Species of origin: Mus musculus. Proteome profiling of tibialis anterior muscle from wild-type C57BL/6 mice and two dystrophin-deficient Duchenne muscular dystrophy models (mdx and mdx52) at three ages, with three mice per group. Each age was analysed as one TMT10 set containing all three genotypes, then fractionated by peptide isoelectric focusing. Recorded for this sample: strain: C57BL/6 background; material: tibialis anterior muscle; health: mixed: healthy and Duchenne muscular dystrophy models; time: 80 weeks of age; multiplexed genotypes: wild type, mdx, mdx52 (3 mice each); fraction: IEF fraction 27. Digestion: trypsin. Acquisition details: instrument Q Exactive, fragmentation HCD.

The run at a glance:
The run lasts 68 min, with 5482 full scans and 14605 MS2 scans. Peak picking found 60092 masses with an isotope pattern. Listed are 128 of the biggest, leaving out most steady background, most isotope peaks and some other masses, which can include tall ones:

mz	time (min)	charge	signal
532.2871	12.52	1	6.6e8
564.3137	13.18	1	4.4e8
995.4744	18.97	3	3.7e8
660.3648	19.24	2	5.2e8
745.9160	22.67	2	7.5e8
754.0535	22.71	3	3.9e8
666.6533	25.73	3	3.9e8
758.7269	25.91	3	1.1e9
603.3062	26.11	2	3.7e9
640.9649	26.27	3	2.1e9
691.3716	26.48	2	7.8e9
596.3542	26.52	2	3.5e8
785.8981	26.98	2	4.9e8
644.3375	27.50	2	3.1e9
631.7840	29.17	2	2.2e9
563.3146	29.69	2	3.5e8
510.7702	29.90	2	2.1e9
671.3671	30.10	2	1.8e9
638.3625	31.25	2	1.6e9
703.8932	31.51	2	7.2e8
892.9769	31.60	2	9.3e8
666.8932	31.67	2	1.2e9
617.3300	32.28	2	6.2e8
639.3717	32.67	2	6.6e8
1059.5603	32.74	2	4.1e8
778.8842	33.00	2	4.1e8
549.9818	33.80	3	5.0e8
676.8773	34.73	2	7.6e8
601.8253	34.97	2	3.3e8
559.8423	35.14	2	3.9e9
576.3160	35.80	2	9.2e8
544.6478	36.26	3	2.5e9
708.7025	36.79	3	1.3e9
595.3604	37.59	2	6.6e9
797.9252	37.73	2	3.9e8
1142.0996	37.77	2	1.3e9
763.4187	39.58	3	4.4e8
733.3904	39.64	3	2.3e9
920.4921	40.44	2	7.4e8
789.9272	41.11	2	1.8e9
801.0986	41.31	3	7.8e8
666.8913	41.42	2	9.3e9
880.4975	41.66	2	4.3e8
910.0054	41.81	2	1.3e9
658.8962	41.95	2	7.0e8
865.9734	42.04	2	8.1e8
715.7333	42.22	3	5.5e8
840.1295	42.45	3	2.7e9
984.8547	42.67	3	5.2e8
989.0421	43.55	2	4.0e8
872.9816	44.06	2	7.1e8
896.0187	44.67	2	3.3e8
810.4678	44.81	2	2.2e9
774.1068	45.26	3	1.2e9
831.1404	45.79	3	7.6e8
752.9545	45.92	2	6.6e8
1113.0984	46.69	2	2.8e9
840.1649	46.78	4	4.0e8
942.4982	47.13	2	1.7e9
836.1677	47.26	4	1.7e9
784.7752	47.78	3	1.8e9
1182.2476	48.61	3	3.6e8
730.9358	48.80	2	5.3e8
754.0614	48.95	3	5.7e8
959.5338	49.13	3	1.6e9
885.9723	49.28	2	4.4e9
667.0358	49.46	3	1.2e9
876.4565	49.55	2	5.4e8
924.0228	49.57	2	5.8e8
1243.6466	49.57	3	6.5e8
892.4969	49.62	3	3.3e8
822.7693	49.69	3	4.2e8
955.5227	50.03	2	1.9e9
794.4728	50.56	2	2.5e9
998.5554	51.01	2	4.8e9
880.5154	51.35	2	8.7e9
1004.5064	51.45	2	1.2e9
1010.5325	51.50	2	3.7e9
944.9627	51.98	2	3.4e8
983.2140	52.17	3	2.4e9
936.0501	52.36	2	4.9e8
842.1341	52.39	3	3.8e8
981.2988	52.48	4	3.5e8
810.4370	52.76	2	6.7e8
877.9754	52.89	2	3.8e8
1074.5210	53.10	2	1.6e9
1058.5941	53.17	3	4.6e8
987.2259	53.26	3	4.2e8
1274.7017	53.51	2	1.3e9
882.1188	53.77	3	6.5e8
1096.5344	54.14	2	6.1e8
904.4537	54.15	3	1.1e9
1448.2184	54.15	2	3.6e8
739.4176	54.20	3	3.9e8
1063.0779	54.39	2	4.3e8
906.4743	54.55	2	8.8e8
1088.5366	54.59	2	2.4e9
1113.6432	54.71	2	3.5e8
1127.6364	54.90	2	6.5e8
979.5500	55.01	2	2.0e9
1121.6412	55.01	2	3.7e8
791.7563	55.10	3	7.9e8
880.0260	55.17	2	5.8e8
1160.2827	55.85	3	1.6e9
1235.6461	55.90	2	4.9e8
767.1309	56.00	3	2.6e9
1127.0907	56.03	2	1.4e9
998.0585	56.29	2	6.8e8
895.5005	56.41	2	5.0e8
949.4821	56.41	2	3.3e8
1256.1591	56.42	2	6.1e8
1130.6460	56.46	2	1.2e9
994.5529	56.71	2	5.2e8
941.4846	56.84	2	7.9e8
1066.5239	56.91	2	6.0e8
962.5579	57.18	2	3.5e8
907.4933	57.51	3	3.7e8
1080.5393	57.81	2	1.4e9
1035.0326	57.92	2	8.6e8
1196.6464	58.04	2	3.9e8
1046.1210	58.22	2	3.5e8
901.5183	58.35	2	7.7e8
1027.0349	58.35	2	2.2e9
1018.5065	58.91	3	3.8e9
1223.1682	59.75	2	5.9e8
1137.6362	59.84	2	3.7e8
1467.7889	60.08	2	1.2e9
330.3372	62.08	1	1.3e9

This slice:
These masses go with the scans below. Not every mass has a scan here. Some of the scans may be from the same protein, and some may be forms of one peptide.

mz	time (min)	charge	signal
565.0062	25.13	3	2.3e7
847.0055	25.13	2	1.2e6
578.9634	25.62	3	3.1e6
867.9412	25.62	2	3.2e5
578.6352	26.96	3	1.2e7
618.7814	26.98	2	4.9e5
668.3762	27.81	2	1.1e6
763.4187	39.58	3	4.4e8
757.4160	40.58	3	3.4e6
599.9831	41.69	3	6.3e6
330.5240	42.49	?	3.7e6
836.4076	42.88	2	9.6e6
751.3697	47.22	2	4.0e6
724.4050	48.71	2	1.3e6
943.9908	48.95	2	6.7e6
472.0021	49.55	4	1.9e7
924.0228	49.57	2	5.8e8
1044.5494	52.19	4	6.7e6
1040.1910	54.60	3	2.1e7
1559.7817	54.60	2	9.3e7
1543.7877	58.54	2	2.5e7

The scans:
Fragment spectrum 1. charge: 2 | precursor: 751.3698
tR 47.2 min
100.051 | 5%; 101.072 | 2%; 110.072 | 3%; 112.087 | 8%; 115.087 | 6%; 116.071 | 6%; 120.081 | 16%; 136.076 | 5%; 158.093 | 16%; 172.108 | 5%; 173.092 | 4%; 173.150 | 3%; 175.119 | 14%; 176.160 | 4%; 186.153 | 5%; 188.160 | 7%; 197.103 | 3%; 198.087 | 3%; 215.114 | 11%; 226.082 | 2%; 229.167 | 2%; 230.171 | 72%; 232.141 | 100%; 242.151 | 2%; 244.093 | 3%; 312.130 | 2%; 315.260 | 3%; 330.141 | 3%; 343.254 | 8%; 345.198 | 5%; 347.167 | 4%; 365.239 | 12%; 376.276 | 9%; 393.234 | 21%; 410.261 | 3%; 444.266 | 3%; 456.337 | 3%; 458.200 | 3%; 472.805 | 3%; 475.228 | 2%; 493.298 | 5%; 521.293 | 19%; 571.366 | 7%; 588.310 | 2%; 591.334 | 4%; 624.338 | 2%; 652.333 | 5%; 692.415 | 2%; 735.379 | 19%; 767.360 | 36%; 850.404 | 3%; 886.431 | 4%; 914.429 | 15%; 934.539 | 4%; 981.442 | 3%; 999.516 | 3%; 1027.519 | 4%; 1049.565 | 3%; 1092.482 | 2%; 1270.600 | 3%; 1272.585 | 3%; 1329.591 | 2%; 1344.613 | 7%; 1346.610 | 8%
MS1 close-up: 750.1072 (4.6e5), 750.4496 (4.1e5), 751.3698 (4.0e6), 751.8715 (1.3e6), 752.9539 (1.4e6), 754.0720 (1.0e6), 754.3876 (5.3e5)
Peak identities:
232.141 → y2
230.171 → whole tag
767.360 → b4
393.234 → b1
735.379 → y6
521.293 → b2
158.093 → y1-17
120.081 → immonium F
914.429 → b5
175.119 → y1
365.239 → a1
215.114 → y2-17
112.087 → immonium R-17
493.298 → a2
652.333 → b3
136.076 → immonium Y
886.431 → a5
1027.519 → b6
347.167 → y3
1270.600 → b8
850.404 → y7
330.141 → y3-17
244.093 → internal QD
999.516 → a6
458.200 → y4-17
981.442 → y8
101.072 → immonium Q
1092.482 → y9-17
242.151 → internal LQ
475.228 → y4
588.310 → y5
624.338 → a3
Proposed sequence: [TMT6plex]-YQMDFLQDGR
Confidence: 0.99

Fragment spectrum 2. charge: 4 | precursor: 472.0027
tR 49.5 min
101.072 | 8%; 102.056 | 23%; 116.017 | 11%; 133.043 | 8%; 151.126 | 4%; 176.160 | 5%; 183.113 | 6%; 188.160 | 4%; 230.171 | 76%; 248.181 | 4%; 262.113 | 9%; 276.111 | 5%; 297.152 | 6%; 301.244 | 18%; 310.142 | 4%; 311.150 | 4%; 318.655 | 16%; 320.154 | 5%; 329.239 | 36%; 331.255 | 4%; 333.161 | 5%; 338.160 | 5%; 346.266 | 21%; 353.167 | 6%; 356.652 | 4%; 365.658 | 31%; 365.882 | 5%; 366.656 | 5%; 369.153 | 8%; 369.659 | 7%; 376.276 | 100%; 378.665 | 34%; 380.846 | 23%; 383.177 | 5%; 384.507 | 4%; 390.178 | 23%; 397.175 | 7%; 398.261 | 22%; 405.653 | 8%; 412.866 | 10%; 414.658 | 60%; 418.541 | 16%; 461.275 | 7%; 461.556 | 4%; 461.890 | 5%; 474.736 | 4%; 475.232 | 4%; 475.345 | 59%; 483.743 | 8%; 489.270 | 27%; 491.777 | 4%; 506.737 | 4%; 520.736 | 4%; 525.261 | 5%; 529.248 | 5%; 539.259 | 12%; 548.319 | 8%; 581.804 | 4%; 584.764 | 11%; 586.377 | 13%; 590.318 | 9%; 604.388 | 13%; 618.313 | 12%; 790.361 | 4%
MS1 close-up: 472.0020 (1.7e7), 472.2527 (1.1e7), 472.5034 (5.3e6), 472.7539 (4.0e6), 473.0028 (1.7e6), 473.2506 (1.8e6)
Peak identities: nothing assigned
Proposed sequence: unidentified

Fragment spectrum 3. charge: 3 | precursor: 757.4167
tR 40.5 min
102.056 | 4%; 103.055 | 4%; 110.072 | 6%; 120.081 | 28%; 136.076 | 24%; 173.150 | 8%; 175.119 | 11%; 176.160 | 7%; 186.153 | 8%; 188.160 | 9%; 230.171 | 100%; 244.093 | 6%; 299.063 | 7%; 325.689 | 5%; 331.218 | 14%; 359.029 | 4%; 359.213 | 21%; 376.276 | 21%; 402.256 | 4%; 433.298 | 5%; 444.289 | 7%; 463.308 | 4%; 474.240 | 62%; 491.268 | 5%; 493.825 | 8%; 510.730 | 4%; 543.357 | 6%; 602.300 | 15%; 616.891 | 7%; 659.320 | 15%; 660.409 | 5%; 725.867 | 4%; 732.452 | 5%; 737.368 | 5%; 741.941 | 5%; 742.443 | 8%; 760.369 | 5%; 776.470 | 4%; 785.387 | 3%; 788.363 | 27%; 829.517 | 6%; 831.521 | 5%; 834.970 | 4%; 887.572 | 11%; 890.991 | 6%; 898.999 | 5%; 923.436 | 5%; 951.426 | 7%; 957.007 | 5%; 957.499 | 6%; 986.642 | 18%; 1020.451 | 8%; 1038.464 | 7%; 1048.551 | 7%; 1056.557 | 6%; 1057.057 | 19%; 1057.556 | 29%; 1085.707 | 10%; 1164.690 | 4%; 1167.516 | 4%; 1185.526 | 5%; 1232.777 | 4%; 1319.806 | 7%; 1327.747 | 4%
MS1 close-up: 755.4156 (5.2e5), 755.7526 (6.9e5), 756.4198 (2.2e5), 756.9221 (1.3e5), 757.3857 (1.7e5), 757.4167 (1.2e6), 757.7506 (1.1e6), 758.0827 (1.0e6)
Peak identities:
230.171 → whole tag
474.240 → b2
120.081 → immonium F
788.363 → b5
136.076 → immonium Y
376.276 → y1
359.213 → b1
986.642 → y5
659.320 → b4
602.300 → b3
331.218 → a1
887.572 → y4
1085.707 → y6
493.825 → y5^2
742.443 → y9^2 iso1
1020.451 → b7-18
951.426 → b6
1038.464 → b7
616.891 → y7^2
444.289 → y4^2
1319.806 → y8
543.357 → y6^2
244.093 → internal DQ
660.409 → y8^2
741.941 → y9^2
760.369 → a5
1185.526 → b8
898.999 → y12^2
923.436 → a6
1167.516 → b8-18
1232.777 → y7
834.970 → y11^2
102.056 → immonium E
Proposed sequence: [TMT6plex]-EDQGEYSFVVD[Dehydrated]GK[TMT6plex]K[TMT6plex]
Confidence: 0.85
Other candidates: other (0.15)

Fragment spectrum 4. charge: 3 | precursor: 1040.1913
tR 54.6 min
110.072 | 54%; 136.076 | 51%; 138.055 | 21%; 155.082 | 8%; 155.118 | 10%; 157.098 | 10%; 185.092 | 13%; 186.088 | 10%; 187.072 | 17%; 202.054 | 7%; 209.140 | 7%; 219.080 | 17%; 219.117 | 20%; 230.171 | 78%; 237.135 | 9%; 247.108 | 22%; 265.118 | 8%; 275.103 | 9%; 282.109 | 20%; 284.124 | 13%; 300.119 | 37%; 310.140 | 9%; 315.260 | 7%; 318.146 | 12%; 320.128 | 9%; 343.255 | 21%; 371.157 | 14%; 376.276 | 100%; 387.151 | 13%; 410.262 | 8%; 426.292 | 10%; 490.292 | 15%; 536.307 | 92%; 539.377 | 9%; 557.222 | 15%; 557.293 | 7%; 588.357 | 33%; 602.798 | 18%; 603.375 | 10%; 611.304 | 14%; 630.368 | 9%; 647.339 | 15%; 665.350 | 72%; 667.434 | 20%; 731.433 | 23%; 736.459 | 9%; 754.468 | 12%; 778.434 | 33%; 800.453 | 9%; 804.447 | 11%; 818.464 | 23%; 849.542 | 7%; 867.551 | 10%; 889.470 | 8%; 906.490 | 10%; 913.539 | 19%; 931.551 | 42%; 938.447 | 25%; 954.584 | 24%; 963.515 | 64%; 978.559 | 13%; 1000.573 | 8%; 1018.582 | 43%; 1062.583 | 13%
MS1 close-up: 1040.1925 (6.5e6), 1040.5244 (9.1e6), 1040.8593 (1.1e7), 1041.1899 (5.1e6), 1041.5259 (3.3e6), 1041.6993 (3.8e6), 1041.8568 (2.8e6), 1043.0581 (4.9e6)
Peak identities:
376.276 → y1
536.307 → y2
230.171 → whole tag
665.350 → y3
963.515 → y6
136.076 → immonium Y
1018.582 → b7
931.551 → b6
300.119 → internal PSD
778.434 → y4
954.584 → b7-64
731.433 → b4
818.464 → b5
247.108 → internal YT-18
343.255 → b1
282.109 → internal PSD-18
667.434 → b4-64
913.539 → b6-18
219.080 → internal AM[Oxidation]
187.072 → internal DA
490.292 → b2
647.339 → y3-18
557.222 → internal PSDAGE
371.157 → internal PSDA
185.092 → internal SP
1062.583 → y7
387.151 → internal SPSD
318.146 → internal AM[Oxidation]V
754.468 → b5-64
426.292 → b2-64
603.375 → b3
906.490 → y5
157.098 → internal VG
186.088 → internal GQ
867.551 → b6-64
800.453 → b5-18
320.128 → internal TAM[Oxidation]
539.377 → b3-64
265.118 → internal YT
889.470 → y5-17
1000.573 → b7-18
315.260 → a1
Proposed sequence: [TMT6plex]-LM[Oxidation]LQSISPSDAGEYTAM[Oxidation]VGQLEC[Carbamidomethyl]K[TMT6plex]
Confidence: 0.99

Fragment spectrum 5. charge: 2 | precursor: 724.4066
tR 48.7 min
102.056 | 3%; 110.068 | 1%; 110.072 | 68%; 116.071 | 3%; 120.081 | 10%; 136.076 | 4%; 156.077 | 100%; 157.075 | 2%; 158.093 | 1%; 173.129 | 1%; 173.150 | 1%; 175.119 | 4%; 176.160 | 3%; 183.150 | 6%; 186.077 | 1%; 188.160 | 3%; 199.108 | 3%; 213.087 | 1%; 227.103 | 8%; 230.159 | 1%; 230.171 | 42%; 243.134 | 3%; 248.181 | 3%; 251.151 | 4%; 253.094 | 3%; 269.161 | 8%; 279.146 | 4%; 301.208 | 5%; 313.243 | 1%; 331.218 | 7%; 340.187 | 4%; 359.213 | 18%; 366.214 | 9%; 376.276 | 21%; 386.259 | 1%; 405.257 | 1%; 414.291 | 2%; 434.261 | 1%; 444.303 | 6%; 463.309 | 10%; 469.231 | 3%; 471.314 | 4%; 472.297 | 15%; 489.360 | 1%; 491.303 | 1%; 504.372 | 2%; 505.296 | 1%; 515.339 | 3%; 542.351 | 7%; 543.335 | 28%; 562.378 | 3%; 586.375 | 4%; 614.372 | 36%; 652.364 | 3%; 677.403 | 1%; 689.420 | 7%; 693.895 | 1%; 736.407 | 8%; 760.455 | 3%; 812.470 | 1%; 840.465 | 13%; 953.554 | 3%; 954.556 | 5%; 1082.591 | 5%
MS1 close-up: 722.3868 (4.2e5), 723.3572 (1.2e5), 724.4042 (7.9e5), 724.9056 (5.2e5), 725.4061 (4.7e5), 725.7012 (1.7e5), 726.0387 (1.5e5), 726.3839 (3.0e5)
Peak identities:
156.077 → y1
110.072 → immonium H
230.171 → whole tag
614.372 → b4
543.335 → b3
359.213 → b1
472.297 → b2
840.465 → b6
366.214 → y3
227.103 → internal PE
269.161 → y2
331.218 → a1
444.303 → a2
1082.591 → b8
340.187 → internal PEL
586.375 → a4
251.151 → y2-18
953.554 → b7
469.231 → internal PELE
102.056 → immonium E
243.134 → internal EL
199.108 → internal PE-28
515.339 → a3
812.470 → a6
Proposed sequence: [TMT6plex]-EIAAPELEPLH
Confidence: 0.99

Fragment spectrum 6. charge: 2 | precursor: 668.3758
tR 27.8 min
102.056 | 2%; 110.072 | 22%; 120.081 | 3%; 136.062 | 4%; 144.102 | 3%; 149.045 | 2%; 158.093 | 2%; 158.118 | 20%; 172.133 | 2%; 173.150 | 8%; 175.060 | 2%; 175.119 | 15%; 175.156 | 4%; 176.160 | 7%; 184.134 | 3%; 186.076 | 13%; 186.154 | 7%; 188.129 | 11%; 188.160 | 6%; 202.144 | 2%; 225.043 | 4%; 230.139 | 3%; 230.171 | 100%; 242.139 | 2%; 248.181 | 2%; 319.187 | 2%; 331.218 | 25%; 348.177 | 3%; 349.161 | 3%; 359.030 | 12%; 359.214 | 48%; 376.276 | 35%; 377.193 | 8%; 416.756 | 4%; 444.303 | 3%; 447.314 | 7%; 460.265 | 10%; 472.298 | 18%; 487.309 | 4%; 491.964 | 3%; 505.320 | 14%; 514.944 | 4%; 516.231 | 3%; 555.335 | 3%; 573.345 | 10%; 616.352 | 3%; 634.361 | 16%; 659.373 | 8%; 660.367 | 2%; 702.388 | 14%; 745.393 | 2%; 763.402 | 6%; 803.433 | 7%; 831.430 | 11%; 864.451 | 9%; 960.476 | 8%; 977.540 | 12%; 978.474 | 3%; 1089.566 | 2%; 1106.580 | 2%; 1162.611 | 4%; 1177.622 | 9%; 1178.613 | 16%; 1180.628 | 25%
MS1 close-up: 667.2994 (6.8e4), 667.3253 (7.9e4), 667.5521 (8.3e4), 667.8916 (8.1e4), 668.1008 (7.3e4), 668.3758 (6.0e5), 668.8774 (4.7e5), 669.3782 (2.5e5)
Peak identities:
230.171 → whole tag
359.214 → b1
376.276 → y1
331.218 → a1
472.298 → b2
634.361 → y3
505.320 → y2
702.388 → b4
977.540 → y6
831.430 → b5
573.345 → b3
864.451 → y5
960.476 → b6
659.373 → precursor-18^2
803.433 → a5
763.402 → y4
487.309 → y2-18
616.352 → y3-18
444.303 → a2
555.335 → b3-18
102.056 → immonium E
745.393 → y4-18
Proposed sequence: [TMT6plex]-ELTEEEK[TMT6plex]
Confidence: 0.99

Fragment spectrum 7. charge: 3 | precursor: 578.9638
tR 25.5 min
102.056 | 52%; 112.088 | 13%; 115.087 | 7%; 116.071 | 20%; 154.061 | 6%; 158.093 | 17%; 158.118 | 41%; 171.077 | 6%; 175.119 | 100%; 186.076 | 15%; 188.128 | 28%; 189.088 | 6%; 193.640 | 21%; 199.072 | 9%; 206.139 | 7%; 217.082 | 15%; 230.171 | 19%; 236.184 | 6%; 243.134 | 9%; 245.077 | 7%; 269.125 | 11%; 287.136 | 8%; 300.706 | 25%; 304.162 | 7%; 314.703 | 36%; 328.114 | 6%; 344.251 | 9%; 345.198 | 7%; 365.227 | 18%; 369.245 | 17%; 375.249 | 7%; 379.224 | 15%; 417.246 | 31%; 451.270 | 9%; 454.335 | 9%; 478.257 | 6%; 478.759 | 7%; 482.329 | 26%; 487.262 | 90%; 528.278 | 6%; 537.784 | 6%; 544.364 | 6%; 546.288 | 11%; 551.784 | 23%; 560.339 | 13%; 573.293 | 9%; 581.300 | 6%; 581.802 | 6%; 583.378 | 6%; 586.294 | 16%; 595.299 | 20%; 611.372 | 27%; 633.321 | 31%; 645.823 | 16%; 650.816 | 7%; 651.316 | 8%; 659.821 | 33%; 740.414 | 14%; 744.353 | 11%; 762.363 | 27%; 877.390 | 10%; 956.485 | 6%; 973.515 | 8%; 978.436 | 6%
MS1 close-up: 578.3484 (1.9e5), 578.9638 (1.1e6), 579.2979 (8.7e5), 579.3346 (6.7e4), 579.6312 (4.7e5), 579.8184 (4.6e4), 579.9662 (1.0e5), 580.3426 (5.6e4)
Peak identities:
175.119 → y1
487.262 → b6^2
102.056 → immonium E
314.703 → b3^2
659.821 → b9^2
633.321 → y5
417.246 → y3
762.363 → y6
611.372 → b3-17
482.329 → b2-17
551.784 → b7^2
193.640 → b1^2
595.299 → b8^2
230.171 → whole tag
158.093 → y1-17
586.294 → b8-18^2
379.224 → b4^2
217.082 → internal TD
740.414 → b4-17
112.088 → immonium R-17
744.353 → y6-18
546.288 → y4
877.390 → y7
573.293 → precursor-17^3
199.072 → internal TD-18
243.134 → internal LE
287.136 → y2-17
973.515 → b6
651.316 → b9-18^2 iso1
650.816 → b9-18^2
304.162 → y2
245.077 → internal DE
978.436 → y8
528.278 → y4-18
189.088 → internal TD-28
956.485 → b6-17
478.257 → b6-18^2
Proposed sequence: [TMT6plex]-RLEETDESQ[Deamidated]LER
Confidence: 0.99

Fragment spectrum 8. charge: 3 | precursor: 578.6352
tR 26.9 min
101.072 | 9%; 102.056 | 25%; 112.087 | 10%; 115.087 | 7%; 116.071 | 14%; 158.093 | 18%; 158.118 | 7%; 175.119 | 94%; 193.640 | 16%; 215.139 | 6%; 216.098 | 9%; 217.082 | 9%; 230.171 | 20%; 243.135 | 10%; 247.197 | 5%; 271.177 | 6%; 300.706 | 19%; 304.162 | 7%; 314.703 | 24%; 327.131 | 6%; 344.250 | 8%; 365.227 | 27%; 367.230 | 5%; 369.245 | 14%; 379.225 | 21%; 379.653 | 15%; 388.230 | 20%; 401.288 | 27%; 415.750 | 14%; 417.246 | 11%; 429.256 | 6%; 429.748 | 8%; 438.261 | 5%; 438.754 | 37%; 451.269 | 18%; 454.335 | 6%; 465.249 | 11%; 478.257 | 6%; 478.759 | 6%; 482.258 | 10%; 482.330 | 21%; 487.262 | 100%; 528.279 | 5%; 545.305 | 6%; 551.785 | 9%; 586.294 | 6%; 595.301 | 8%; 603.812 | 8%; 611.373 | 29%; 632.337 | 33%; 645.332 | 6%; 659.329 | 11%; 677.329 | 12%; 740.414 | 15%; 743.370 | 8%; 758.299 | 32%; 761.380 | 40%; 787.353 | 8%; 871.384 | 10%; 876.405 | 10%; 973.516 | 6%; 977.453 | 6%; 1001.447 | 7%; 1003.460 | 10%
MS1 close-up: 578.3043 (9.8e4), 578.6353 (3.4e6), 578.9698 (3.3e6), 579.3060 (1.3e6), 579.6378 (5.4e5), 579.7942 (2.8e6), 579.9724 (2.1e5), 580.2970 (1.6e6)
Compared with scan 7, the neutral mass is about 0.99 Da lighter. The peaks in common include that scan's b4^2, b6, b6^2, b7^2, b8^2, y1, y2 and y3. Moved by the same mass, divided by the ion's charge: that scan's b9^2 to 659.329, y4 to 545.305, y5 to 632.337, y6 to 761.380, y7 to 876.405.
Peak identities:
487.262 → b6^2
175.119 → y1
761.380 → y6
632.337 → y5
611.373 → b3-17
102.056 → immonium E
314.703 → b3^2
379.225 → b4^2
482.330 → b2-17
230.171 → whole tag
158.093 → y1-17
193.640 → b1^2
740.414 → b4-17
659.329 → b9^2
417.246 → y3
876.405 → y7
112.087 → immonium R-17
243.135 → internal LE
216.098 → internal SQ
551.785 → b7^2
101.072 → immonium Q
217.082 → internal TD
743.370 → y6-18
429.748 → b5^2
595.301 → b8^2
304.162 → y2
478.759 → b6-18^2 iso1
478.257 → b6-18^2
586.294 → b8-18^2
977.453 → y8
973.516 → b6
545.305 → y4
215.139 → internal LE-28
528.279 → y4-17
Proposed sequence: [TMT6plex]-RLEETDESQLER
Confidence: 0.99

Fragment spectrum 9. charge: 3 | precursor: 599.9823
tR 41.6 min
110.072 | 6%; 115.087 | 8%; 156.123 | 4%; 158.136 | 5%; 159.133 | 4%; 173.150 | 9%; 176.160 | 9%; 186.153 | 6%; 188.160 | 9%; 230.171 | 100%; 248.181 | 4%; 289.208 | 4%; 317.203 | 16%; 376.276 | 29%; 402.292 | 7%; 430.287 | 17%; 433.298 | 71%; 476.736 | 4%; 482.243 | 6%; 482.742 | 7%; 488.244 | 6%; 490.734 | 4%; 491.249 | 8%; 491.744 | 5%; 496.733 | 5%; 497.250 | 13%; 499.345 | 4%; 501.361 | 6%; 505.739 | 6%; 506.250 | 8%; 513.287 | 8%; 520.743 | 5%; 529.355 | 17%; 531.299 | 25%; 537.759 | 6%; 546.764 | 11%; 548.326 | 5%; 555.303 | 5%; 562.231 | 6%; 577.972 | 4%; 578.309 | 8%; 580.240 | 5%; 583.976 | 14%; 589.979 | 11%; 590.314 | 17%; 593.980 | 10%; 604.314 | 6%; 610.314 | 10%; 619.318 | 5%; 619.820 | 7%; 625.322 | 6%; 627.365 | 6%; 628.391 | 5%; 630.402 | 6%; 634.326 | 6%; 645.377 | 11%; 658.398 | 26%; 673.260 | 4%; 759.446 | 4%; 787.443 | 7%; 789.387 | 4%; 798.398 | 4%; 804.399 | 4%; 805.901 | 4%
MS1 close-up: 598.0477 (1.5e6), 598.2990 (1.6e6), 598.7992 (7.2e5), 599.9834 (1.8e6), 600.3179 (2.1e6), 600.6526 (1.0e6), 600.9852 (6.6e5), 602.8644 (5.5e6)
Peak identities: nothing assigned
Proposed sequence: none found

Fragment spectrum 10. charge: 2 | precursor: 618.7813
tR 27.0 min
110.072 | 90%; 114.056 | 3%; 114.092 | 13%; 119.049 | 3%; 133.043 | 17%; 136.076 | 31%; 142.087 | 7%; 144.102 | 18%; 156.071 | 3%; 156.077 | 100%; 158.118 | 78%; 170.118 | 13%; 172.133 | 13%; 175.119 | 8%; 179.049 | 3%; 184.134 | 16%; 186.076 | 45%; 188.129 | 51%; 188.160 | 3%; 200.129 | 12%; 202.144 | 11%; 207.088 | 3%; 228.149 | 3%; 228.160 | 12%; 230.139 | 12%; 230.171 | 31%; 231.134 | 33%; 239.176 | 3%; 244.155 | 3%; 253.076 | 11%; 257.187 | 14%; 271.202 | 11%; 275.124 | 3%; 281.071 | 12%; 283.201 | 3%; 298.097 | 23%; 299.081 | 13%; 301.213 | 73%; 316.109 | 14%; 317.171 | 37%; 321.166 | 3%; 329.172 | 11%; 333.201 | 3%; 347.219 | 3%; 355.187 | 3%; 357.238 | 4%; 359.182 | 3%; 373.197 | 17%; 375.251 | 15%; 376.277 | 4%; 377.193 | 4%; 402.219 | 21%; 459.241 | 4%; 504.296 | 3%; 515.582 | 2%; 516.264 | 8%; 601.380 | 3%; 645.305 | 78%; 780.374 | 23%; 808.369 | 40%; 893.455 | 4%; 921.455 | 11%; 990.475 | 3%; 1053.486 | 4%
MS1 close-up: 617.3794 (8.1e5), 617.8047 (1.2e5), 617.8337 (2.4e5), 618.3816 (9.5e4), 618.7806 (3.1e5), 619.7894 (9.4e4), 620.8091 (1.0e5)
Peak identities:
156.077 → y1
110.072 → immonium H
645.305 → b5
808.369 → b6
136.076 → immonium Y
230.171 → whole tag
780.374 → a6
298.097 → y2-18
402.219 → b2
133.043 → immonium C(cam)
316.109 → y2
921.455 → b7
516.264 → b4
893.455 → a7
459.241 → b3
Proposed sequence: [TMT6plex]-GDGGEYLC[Carbamidomethyl]H
Confidence: 0.99

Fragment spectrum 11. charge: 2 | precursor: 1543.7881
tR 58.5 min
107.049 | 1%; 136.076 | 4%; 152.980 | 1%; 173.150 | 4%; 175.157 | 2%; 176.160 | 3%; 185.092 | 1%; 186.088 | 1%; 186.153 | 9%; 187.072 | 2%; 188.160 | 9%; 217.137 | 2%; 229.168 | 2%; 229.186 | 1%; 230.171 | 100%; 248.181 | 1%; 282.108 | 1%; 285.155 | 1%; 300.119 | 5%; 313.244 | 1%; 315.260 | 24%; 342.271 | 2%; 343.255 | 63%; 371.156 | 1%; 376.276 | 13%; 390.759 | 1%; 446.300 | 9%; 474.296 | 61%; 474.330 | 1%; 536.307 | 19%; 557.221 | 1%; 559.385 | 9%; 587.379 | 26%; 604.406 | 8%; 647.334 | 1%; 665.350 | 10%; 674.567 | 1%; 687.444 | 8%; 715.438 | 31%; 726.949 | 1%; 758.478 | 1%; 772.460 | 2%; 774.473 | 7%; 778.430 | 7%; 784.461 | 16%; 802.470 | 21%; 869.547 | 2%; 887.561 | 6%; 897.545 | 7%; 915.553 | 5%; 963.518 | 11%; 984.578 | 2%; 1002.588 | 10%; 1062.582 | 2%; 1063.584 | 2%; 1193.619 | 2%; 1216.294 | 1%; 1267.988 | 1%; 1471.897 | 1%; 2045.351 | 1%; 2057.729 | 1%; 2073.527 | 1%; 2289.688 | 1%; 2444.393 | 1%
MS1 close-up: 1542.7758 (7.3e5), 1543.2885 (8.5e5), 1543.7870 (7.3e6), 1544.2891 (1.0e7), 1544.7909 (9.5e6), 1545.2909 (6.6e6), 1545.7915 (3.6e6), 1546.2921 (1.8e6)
Against scan 4, this peptide measures about 31.99 Da lighter. Recurring here: scan 4's b1, y1, y2, y3, y4, y6 and y7.
Peak identities:
230.171 → whole tag
343.255 → b1
474.296 → b2
715.438 → b4
587.379 → b3
315.260 → a1
802.470 → b5
536.307 → y2
784.461 → b5-18
376.276 → y1
963.518 → y6
665.350 → y3
1002.588 → b7
559.385 → a3
446.300 → a2
687.444 → a4
778.430 → y4
897.545 → b6-18
774.473 → a5
887.561 → a6
915.553 → b6
300.119 → internal PSD
136.076 → immonium Y
1193.619 → y8
187.072 → internal DA
1063.584 → y7 iso1
1062.582 → y7
984.578 → b7-18
647.334 → y3-18
185.092 → internal SP
557.221 → internal PSDAGE
282.108 → internal PSD-18
371.156 → internal PSDA
285.155 → internal VGQ
186.088 → internal GQ
Proposed sequence: [TMT6plex]-LMLQSISPSDAGEYTAMVGQLEC[Carbamidomethyl]K[TMT6plex]
Confidence: 0.99

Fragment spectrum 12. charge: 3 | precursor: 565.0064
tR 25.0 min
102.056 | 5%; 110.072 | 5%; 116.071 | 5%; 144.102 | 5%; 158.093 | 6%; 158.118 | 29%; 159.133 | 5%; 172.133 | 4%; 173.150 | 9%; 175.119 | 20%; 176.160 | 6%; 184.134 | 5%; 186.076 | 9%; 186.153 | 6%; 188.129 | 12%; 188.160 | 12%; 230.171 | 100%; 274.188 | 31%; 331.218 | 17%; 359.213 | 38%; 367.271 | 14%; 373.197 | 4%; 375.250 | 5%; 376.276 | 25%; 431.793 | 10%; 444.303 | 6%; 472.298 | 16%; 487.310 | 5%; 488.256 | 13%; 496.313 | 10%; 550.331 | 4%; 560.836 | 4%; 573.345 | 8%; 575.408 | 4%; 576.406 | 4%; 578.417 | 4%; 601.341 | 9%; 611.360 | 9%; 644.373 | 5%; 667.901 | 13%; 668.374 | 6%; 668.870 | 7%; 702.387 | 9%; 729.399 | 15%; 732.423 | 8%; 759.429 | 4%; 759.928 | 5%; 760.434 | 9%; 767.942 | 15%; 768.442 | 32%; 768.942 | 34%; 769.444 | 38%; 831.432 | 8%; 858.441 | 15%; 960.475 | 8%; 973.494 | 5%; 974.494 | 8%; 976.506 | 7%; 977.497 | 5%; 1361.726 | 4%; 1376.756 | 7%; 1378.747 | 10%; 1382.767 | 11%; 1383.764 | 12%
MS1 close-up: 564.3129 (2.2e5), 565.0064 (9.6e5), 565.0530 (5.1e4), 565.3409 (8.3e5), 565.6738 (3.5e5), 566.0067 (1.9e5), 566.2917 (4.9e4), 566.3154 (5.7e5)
Compared with scan 6, this peptide measures about 357.26 Da heavier. Recurring here: that scan's b1, b2, b3, b4, b5, b6 and y1.
Peak identities:
230.171 → whole tag
359.213 → b1
376.276 → y1
331.218 → a1
472.298 → b2
367.271 → y2^2
667.901 → y7^2
496.313 → y4^2
431.793 → y3^2
611.360 → y6^2
702.387 → b4
573.345 → b3
831.432 → b5
960.475 → b6
444.303 → a2
102.056 → immonium E
487.310 → y4-18^2
560.836 → y5^2
Proposed sequence: [TMT6plex]-ELTEEEK[TMT6plex]K[TMT6plex]
Confidence: 0.99

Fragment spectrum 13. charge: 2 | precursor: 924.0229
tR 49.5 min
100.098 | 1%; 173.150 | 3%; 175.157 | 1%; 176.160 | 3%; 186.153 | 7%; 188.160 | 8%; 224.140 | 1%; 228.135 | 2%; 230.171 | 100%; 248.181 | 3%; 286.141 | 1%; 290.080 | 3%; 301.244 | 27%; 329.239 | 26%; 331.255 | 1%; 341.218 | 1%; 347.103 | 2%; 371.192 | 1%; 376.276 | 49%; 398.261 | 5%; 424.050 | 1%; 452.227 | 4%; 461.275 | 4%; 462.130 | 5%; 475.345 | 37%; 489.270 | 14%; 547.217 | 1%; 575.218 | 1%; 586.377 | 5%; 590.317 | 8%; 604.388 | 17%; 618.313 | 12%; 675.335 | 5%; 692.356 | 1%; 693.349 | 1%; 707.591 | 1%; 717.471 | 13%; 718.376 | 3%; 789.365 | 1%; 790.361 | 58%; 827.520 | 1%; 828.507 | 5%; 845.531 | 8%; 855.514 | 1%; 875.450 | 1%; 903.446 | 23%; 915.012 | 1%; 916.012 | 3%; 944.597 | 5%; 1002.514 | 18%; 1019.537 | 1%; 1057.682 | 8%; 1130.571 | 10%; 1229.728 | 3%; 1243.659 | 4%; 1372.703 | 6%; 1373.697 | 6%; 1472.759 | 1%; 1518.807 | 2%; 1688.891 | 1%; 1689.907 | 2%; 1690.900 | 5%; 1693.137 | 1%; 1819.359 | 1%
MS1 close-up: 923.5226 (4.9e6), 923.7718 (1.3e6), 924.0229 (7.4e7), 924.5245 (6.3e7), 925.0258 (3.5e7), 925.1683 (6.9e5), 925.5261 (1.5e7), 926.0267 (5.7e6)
Peak identities:
230.171 → whole tag
790.361 → b5
376.276 → y1
475.345 → y2
301.244 → a1
329.239 → b1
903.446 → b6
1002.514 → b7
604.388 → y3
489.270 → b2
717.471 → y4
618.313 → b3
1130.571 → b8
590.317 → a3
845.531 → y5
1057.682 → y7
1373.697 → b10 iso1
1372.703 → b10
828.507 → y5-17
675.335 → b4
944.597 → y6
462.130 → internal C[Carbamidomethyl]EGD
586.377 → y3-18
461.275 → a2
1243.659 → b9
290.080 → internal C[Carbamidomethyl]E
1229.728 → y9
1518.807 → y11
228.135 → internal VQ
347.103 → internal C[Carbamidomethyl]EG
875.450 → a6
827.520 → y5-18
286.141 → internal GDI
341.218 → internal IVQ
371.192 → internal QLE
915.012 → precursor-18^2
Proposed sequence: [TMT6plex]-VC[Carbamidomethyl]EGDIVQLEVK[TMT6plex]
Confidence: 0.99

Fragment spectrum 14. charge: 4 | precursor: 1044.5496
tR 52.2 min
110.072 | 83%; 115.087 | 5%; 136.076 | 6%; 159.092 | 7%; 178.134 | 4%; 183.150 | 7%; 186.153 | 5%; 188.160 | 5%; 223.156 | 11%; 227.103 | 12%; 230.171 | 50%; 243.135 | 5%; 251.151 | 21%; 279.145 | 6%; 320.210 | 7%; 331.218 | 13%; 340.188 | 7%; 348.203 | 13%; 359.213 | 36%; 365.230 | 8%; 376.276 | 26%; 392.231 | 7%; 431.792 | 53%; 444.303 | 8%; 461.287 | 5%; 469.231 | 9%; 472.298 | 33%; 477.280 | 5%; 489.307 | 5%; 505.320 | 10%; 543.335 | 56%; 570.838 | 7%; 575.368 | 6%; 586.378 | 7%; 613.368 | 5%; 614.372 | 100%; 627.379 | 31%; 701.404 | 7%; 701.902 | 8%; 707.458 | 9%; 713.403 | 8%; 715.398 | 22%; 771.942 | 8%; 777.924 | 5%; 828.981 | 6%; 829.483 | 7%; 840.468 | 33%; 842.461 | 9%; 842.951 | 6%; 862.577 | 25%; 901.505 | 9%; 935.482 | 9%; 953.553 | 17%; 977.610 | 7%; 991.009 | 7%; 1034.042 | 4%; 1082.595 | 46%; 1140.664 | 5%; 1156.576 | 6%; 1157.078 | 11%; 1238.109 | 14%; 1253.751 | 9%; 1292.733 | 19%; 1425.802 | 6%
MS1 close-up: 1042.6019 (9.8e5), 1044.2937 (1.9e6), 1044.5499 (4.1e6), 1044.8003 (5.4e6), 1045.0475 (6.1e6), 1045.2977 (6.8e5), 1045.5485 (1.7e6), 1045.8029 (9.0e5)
Peak identities:
614.372 → b4
110.072 → immonium H
543.335 → b3
431.792 → y3^2
230.171 → whole tag
1082.595 → b8
359.213 → b1
840.468 → b6
472.298 → b2
627.379 → y6^2
376.276 → y1
862.577 → y3
715.398 → b11^2
251.151 → internal LH
1292.733 → b10
953.553 → b7
1238.109 → y16^2
348.203 → internal PLH
331.218 → a1
227.103 → internal PE
1157.078 → y15^2 iso1
223.156 → internal LH-28
505.320 → y2
935.482 → y11^2
469.231 → internal PELE
1253.751 → y6
771.942 → b12^2
713.403 → y8^2
444.303 → a2
586.378 → a4
991.009 → y12-17^2
340.188 → internal PEL
159.092 → immonium W
570.838 → y5^2
977.610 → y4
136.076 → immonium Y
1156.576 → y15^2
1425.802 → y8
461.287 → internal PLHL
243.135 → internal EL
489.307 → y4^2
777.924 → y9^2
1140.664 → y5
Proposed sequence: [TMT6plex]-EIAAPELEPLHLRYGQEQWEEGDLYDK[TMT6plex]EK[TMT6plex] with an M+2 precursor
Confidence: 0.85
Other candidates: [TMT6plex]-EIAAPELEPLHLRYGQEQ[Deamidated]WEEGDLYDK[TMT6plex]EK[TMT6plex] with an M+1 precursor (0.05); [TMT6plex]-EIAAPELEPLHLRYGQ[Deamidated]EQWEEGDLYDK[TMT6plex]EK[TMT6plex] with an M+1 precursor (0.05)
The 1 Da shift has two readings: isotope or deamidation.

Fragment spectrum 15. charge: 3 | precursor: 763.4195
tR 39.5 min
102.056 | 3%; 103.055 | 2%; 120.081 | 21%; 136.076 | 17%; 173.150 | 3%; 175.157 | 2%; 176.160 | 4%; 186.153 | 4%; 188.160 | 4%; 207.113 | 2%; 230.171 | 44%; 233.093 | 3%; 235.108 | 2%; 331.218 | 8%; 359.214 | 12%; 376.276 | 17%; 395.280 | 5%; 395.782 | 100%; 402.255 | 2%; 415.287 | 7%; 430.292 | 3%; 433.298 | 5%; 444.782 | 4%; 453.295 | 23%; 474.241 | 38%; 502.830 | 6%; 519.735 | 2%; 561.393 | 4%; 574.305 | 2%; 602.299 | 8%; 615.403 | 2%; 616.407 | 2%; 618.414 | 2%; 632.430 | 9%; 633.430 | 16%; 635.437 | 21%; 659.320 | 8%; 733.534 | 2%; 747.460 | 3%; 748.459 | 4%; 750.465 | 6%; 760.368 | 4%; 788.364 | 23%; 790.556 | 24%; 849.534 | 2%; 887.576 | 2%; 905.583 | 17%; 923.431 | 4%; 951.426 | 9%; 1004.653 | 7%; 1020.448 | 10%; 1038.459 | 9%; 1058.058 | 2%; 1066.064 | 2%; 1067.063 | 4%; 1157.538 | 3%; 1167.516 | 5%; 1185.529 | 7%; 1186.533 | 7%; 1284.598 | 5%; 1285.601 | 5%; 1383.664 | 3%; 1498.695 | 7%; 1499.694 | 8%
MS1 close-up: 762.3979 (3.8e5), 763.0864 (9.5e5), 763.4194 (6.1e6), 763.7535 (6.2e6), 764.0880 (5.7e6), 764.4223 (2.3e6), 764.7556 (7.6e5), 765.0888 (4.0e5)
Relative to scan 3, the neutral mass is about 18.01 Da heavier. The peaks in common include that scan's b2, b3, b4, b5, b6, b7, b8 and y1. Moved by the same mass, divided by the ion's charge: that scan's y4 to 905.583, y4^2 to 453.295, y5 to 1004.653, y5^2 to 502.830.
Peak identities:
395.782 → y3^2
230.171 → whole tag
474.241 → b2
790.556 → y3
788.364 → b5
453.295 → y4^2
120.081 → immonium F
136.076 → immonium Y
376.276 → y1
905.583 → y4
359.214 → b1
1020.448 → b7-18
1038.459 → b7
951.426 → b6
659.320 → b4
1499.694 → b11 iso1
602.299 → b3
331.218 → a1
1004.653 → y5
1498.695 → b11
415.287 → internal GK[TMT6plex]
1186.533 → b8 iso1
1185.529 → b8
502.830 → y5^2
1285.601 → b9 iso1
1284.598 → b9
1167.516 → b8-18
444.782 → y4-17^2
760.368 → a5
923.431 → a6
1383.664 → b10
1157.538 → a8
102.056 → immonium E
574.305 → a3
887.576 → y4-18
733.534 → y2
235.108 → internal SF
207.113 → internal SF-28
Proposed sequence: [TMT6plex]-EDQGEYSFVVDGK[TMT6plex]K[TMT6plex]
Confidence: 0.99

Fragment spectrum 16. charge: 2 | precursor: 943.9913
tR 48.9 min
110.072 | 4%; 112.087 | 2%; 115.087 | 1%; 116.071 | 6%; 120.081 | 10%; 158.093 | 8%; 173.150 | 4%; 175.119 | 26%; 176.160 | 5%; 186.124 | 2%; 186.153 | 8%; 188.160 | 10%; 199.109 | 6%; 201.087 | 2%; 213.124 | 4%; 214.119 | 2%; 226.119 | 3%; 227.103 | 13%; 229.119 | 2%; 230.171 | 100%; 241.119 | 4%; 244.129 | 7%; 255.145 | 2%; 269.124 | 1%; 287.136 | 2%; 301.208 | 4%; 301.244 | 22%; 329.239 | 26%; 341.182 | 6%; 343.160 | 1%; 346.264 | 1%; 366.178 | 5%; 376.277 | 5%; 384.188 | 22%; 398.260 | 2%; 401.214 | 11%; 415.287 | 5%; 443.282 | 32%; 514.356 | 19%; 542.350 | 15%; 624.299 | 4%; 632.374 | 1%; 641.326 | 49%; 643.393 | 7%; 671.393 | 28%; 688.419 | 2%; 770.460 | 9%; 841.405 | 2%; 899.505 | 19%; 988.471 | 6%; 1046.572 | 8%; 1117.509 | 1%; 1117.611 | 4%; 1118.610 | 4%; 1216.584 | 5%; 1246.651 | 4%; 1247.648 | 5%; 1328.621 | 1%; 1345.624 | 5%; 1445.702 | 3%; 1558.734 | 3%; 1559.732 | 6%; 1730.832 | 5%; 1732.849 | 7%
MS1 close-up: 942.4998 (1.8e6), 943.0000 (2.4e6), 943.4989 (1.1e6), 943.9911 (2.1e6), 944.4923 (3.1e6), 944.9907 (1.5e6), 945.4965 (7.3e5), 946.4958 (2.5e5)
Peak identities:
230.171 → whole tag
641.326 → y5
443.282 → b2
671.393 → b4
329.239 → b1
175.119 → y1
384.188 → y3-17
301.244 → a1
899.505 → b6
514.356 → a3
542.350 → b3
227.103 → internal EP
401.214 → y3
120.081 → immonium F
770.460 → b5
158.093 → y1-17
1046.572 → b7
643.393 → a4
988.471 → y8
199.109 → internal EP-28
1559.732 → y13 iso1
1216.584 → y10
1247.648 → b9 iso1
1345.624 → y11
415.287 → a2
1246.651 → b9
1118.610 → b8 iso1
241.119 → internal PE[Methyl]
213.124 → internal PE[Methyl]-28
624.299 → y5-17
1117.611 → b8
1558.734 → y13
214.119 → internal NV
229.119 → internal VE
112.087 → immonium R-17
186.124 → internal NV-28
841.405 → y7
201.087 → internal AE
287.136 → y2-17
1117.509 → y9
343.160 → internal NVE
Proposed sequence: [TMT6plex]-VNVEVEFAEPE[Methyl]PER
Confidence: 0.90

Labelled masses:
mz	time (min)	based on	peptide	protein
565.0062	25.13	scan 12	[TMT6plex]-ELTEEEK[TMT6plex]K[TMT6plex]	Ttn
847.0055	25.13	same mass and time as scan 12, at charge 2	[TMT6plex]-ELTEEEK[TMT6plex]K[TMT6plex]	Ttn
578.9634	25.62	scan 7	[TMT6plex]-RLEETDESQ[Deamidated]LER	Ttn
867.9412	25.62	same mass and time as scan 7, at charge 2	[TMT6plex]-RLEETDESQ[Deamidated]LER	Ttn
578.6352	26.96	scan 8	[TMT6plex]-RLEETDESQLER	Ttn
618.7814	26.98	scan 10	[TMT6plex]-GDGGEYLC[Carbamidomethyl]H	a variant or close relative of Ttn
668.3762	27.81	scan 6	[TMT6plex]-ELTEEEK[TMT6plex]	Ttn (or a close relative)
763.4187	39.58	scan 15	[TMT6plex]-EDQGEYSFVVDGK[TMT6plex]K[TMT6plex]	Ttn
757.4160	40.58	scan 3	[TMT6plex]-EDQGEYSFVVD[Dehydrated]GK[TMT6plex]K[TMT6plex]	Ttn
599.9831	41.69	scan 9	unknown	-
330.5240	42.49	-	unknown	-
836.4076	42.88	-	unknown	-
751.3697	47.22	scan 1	[TMT6plex]-YQMDFLQDGR	Ttn
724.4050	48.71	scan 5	[TMT6plex]-EIAAPELEPLH	Ttn
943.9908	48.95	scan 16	[TMT6plex]-VNVEVEFAEPE[Methyl]PER	Ttn
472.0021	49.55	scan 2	unknown	-
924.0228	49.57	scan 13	[TMT6plex]-VC[Carbamidomethyl]EGDIVQLEVK[TMT6plex]	Ttn
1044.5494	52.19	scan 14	[TMT6plex]-EIAAPELEPLHLRYGQEQWEEGDLYDK[TMT6plex]EK[TMT6plex] with an M+2 precursor	Ttn
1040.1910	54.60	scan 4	[TMT6plex]-LM[Oxidation]LQSISPSDAGEYTAM[Oxidation]VGQLEC[Carbamidomethyl]K[TMT6plex]	Ttn
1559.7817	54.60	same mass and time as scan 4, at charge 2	[TMT6plex]-LM[Oxidation]LQSISPSDAGEYTAM[Oxidation]VGQLEC[Carbamidomethyl]K[TMT6plex]	Ttn
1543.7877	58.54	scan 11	[TMT6plex]-LMLQSISPSDAGEYTAMVGQLEC[Carbamidomethyl]K[TMT6plex]	Ttn

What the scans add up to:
- Scans 1, 3, 4, 5, 6, 7, 8, 10, 11, 12, 13, 14, 15 and 16: 11 peptides of Titin (Ttn, A2ASS6) or of its close relatives.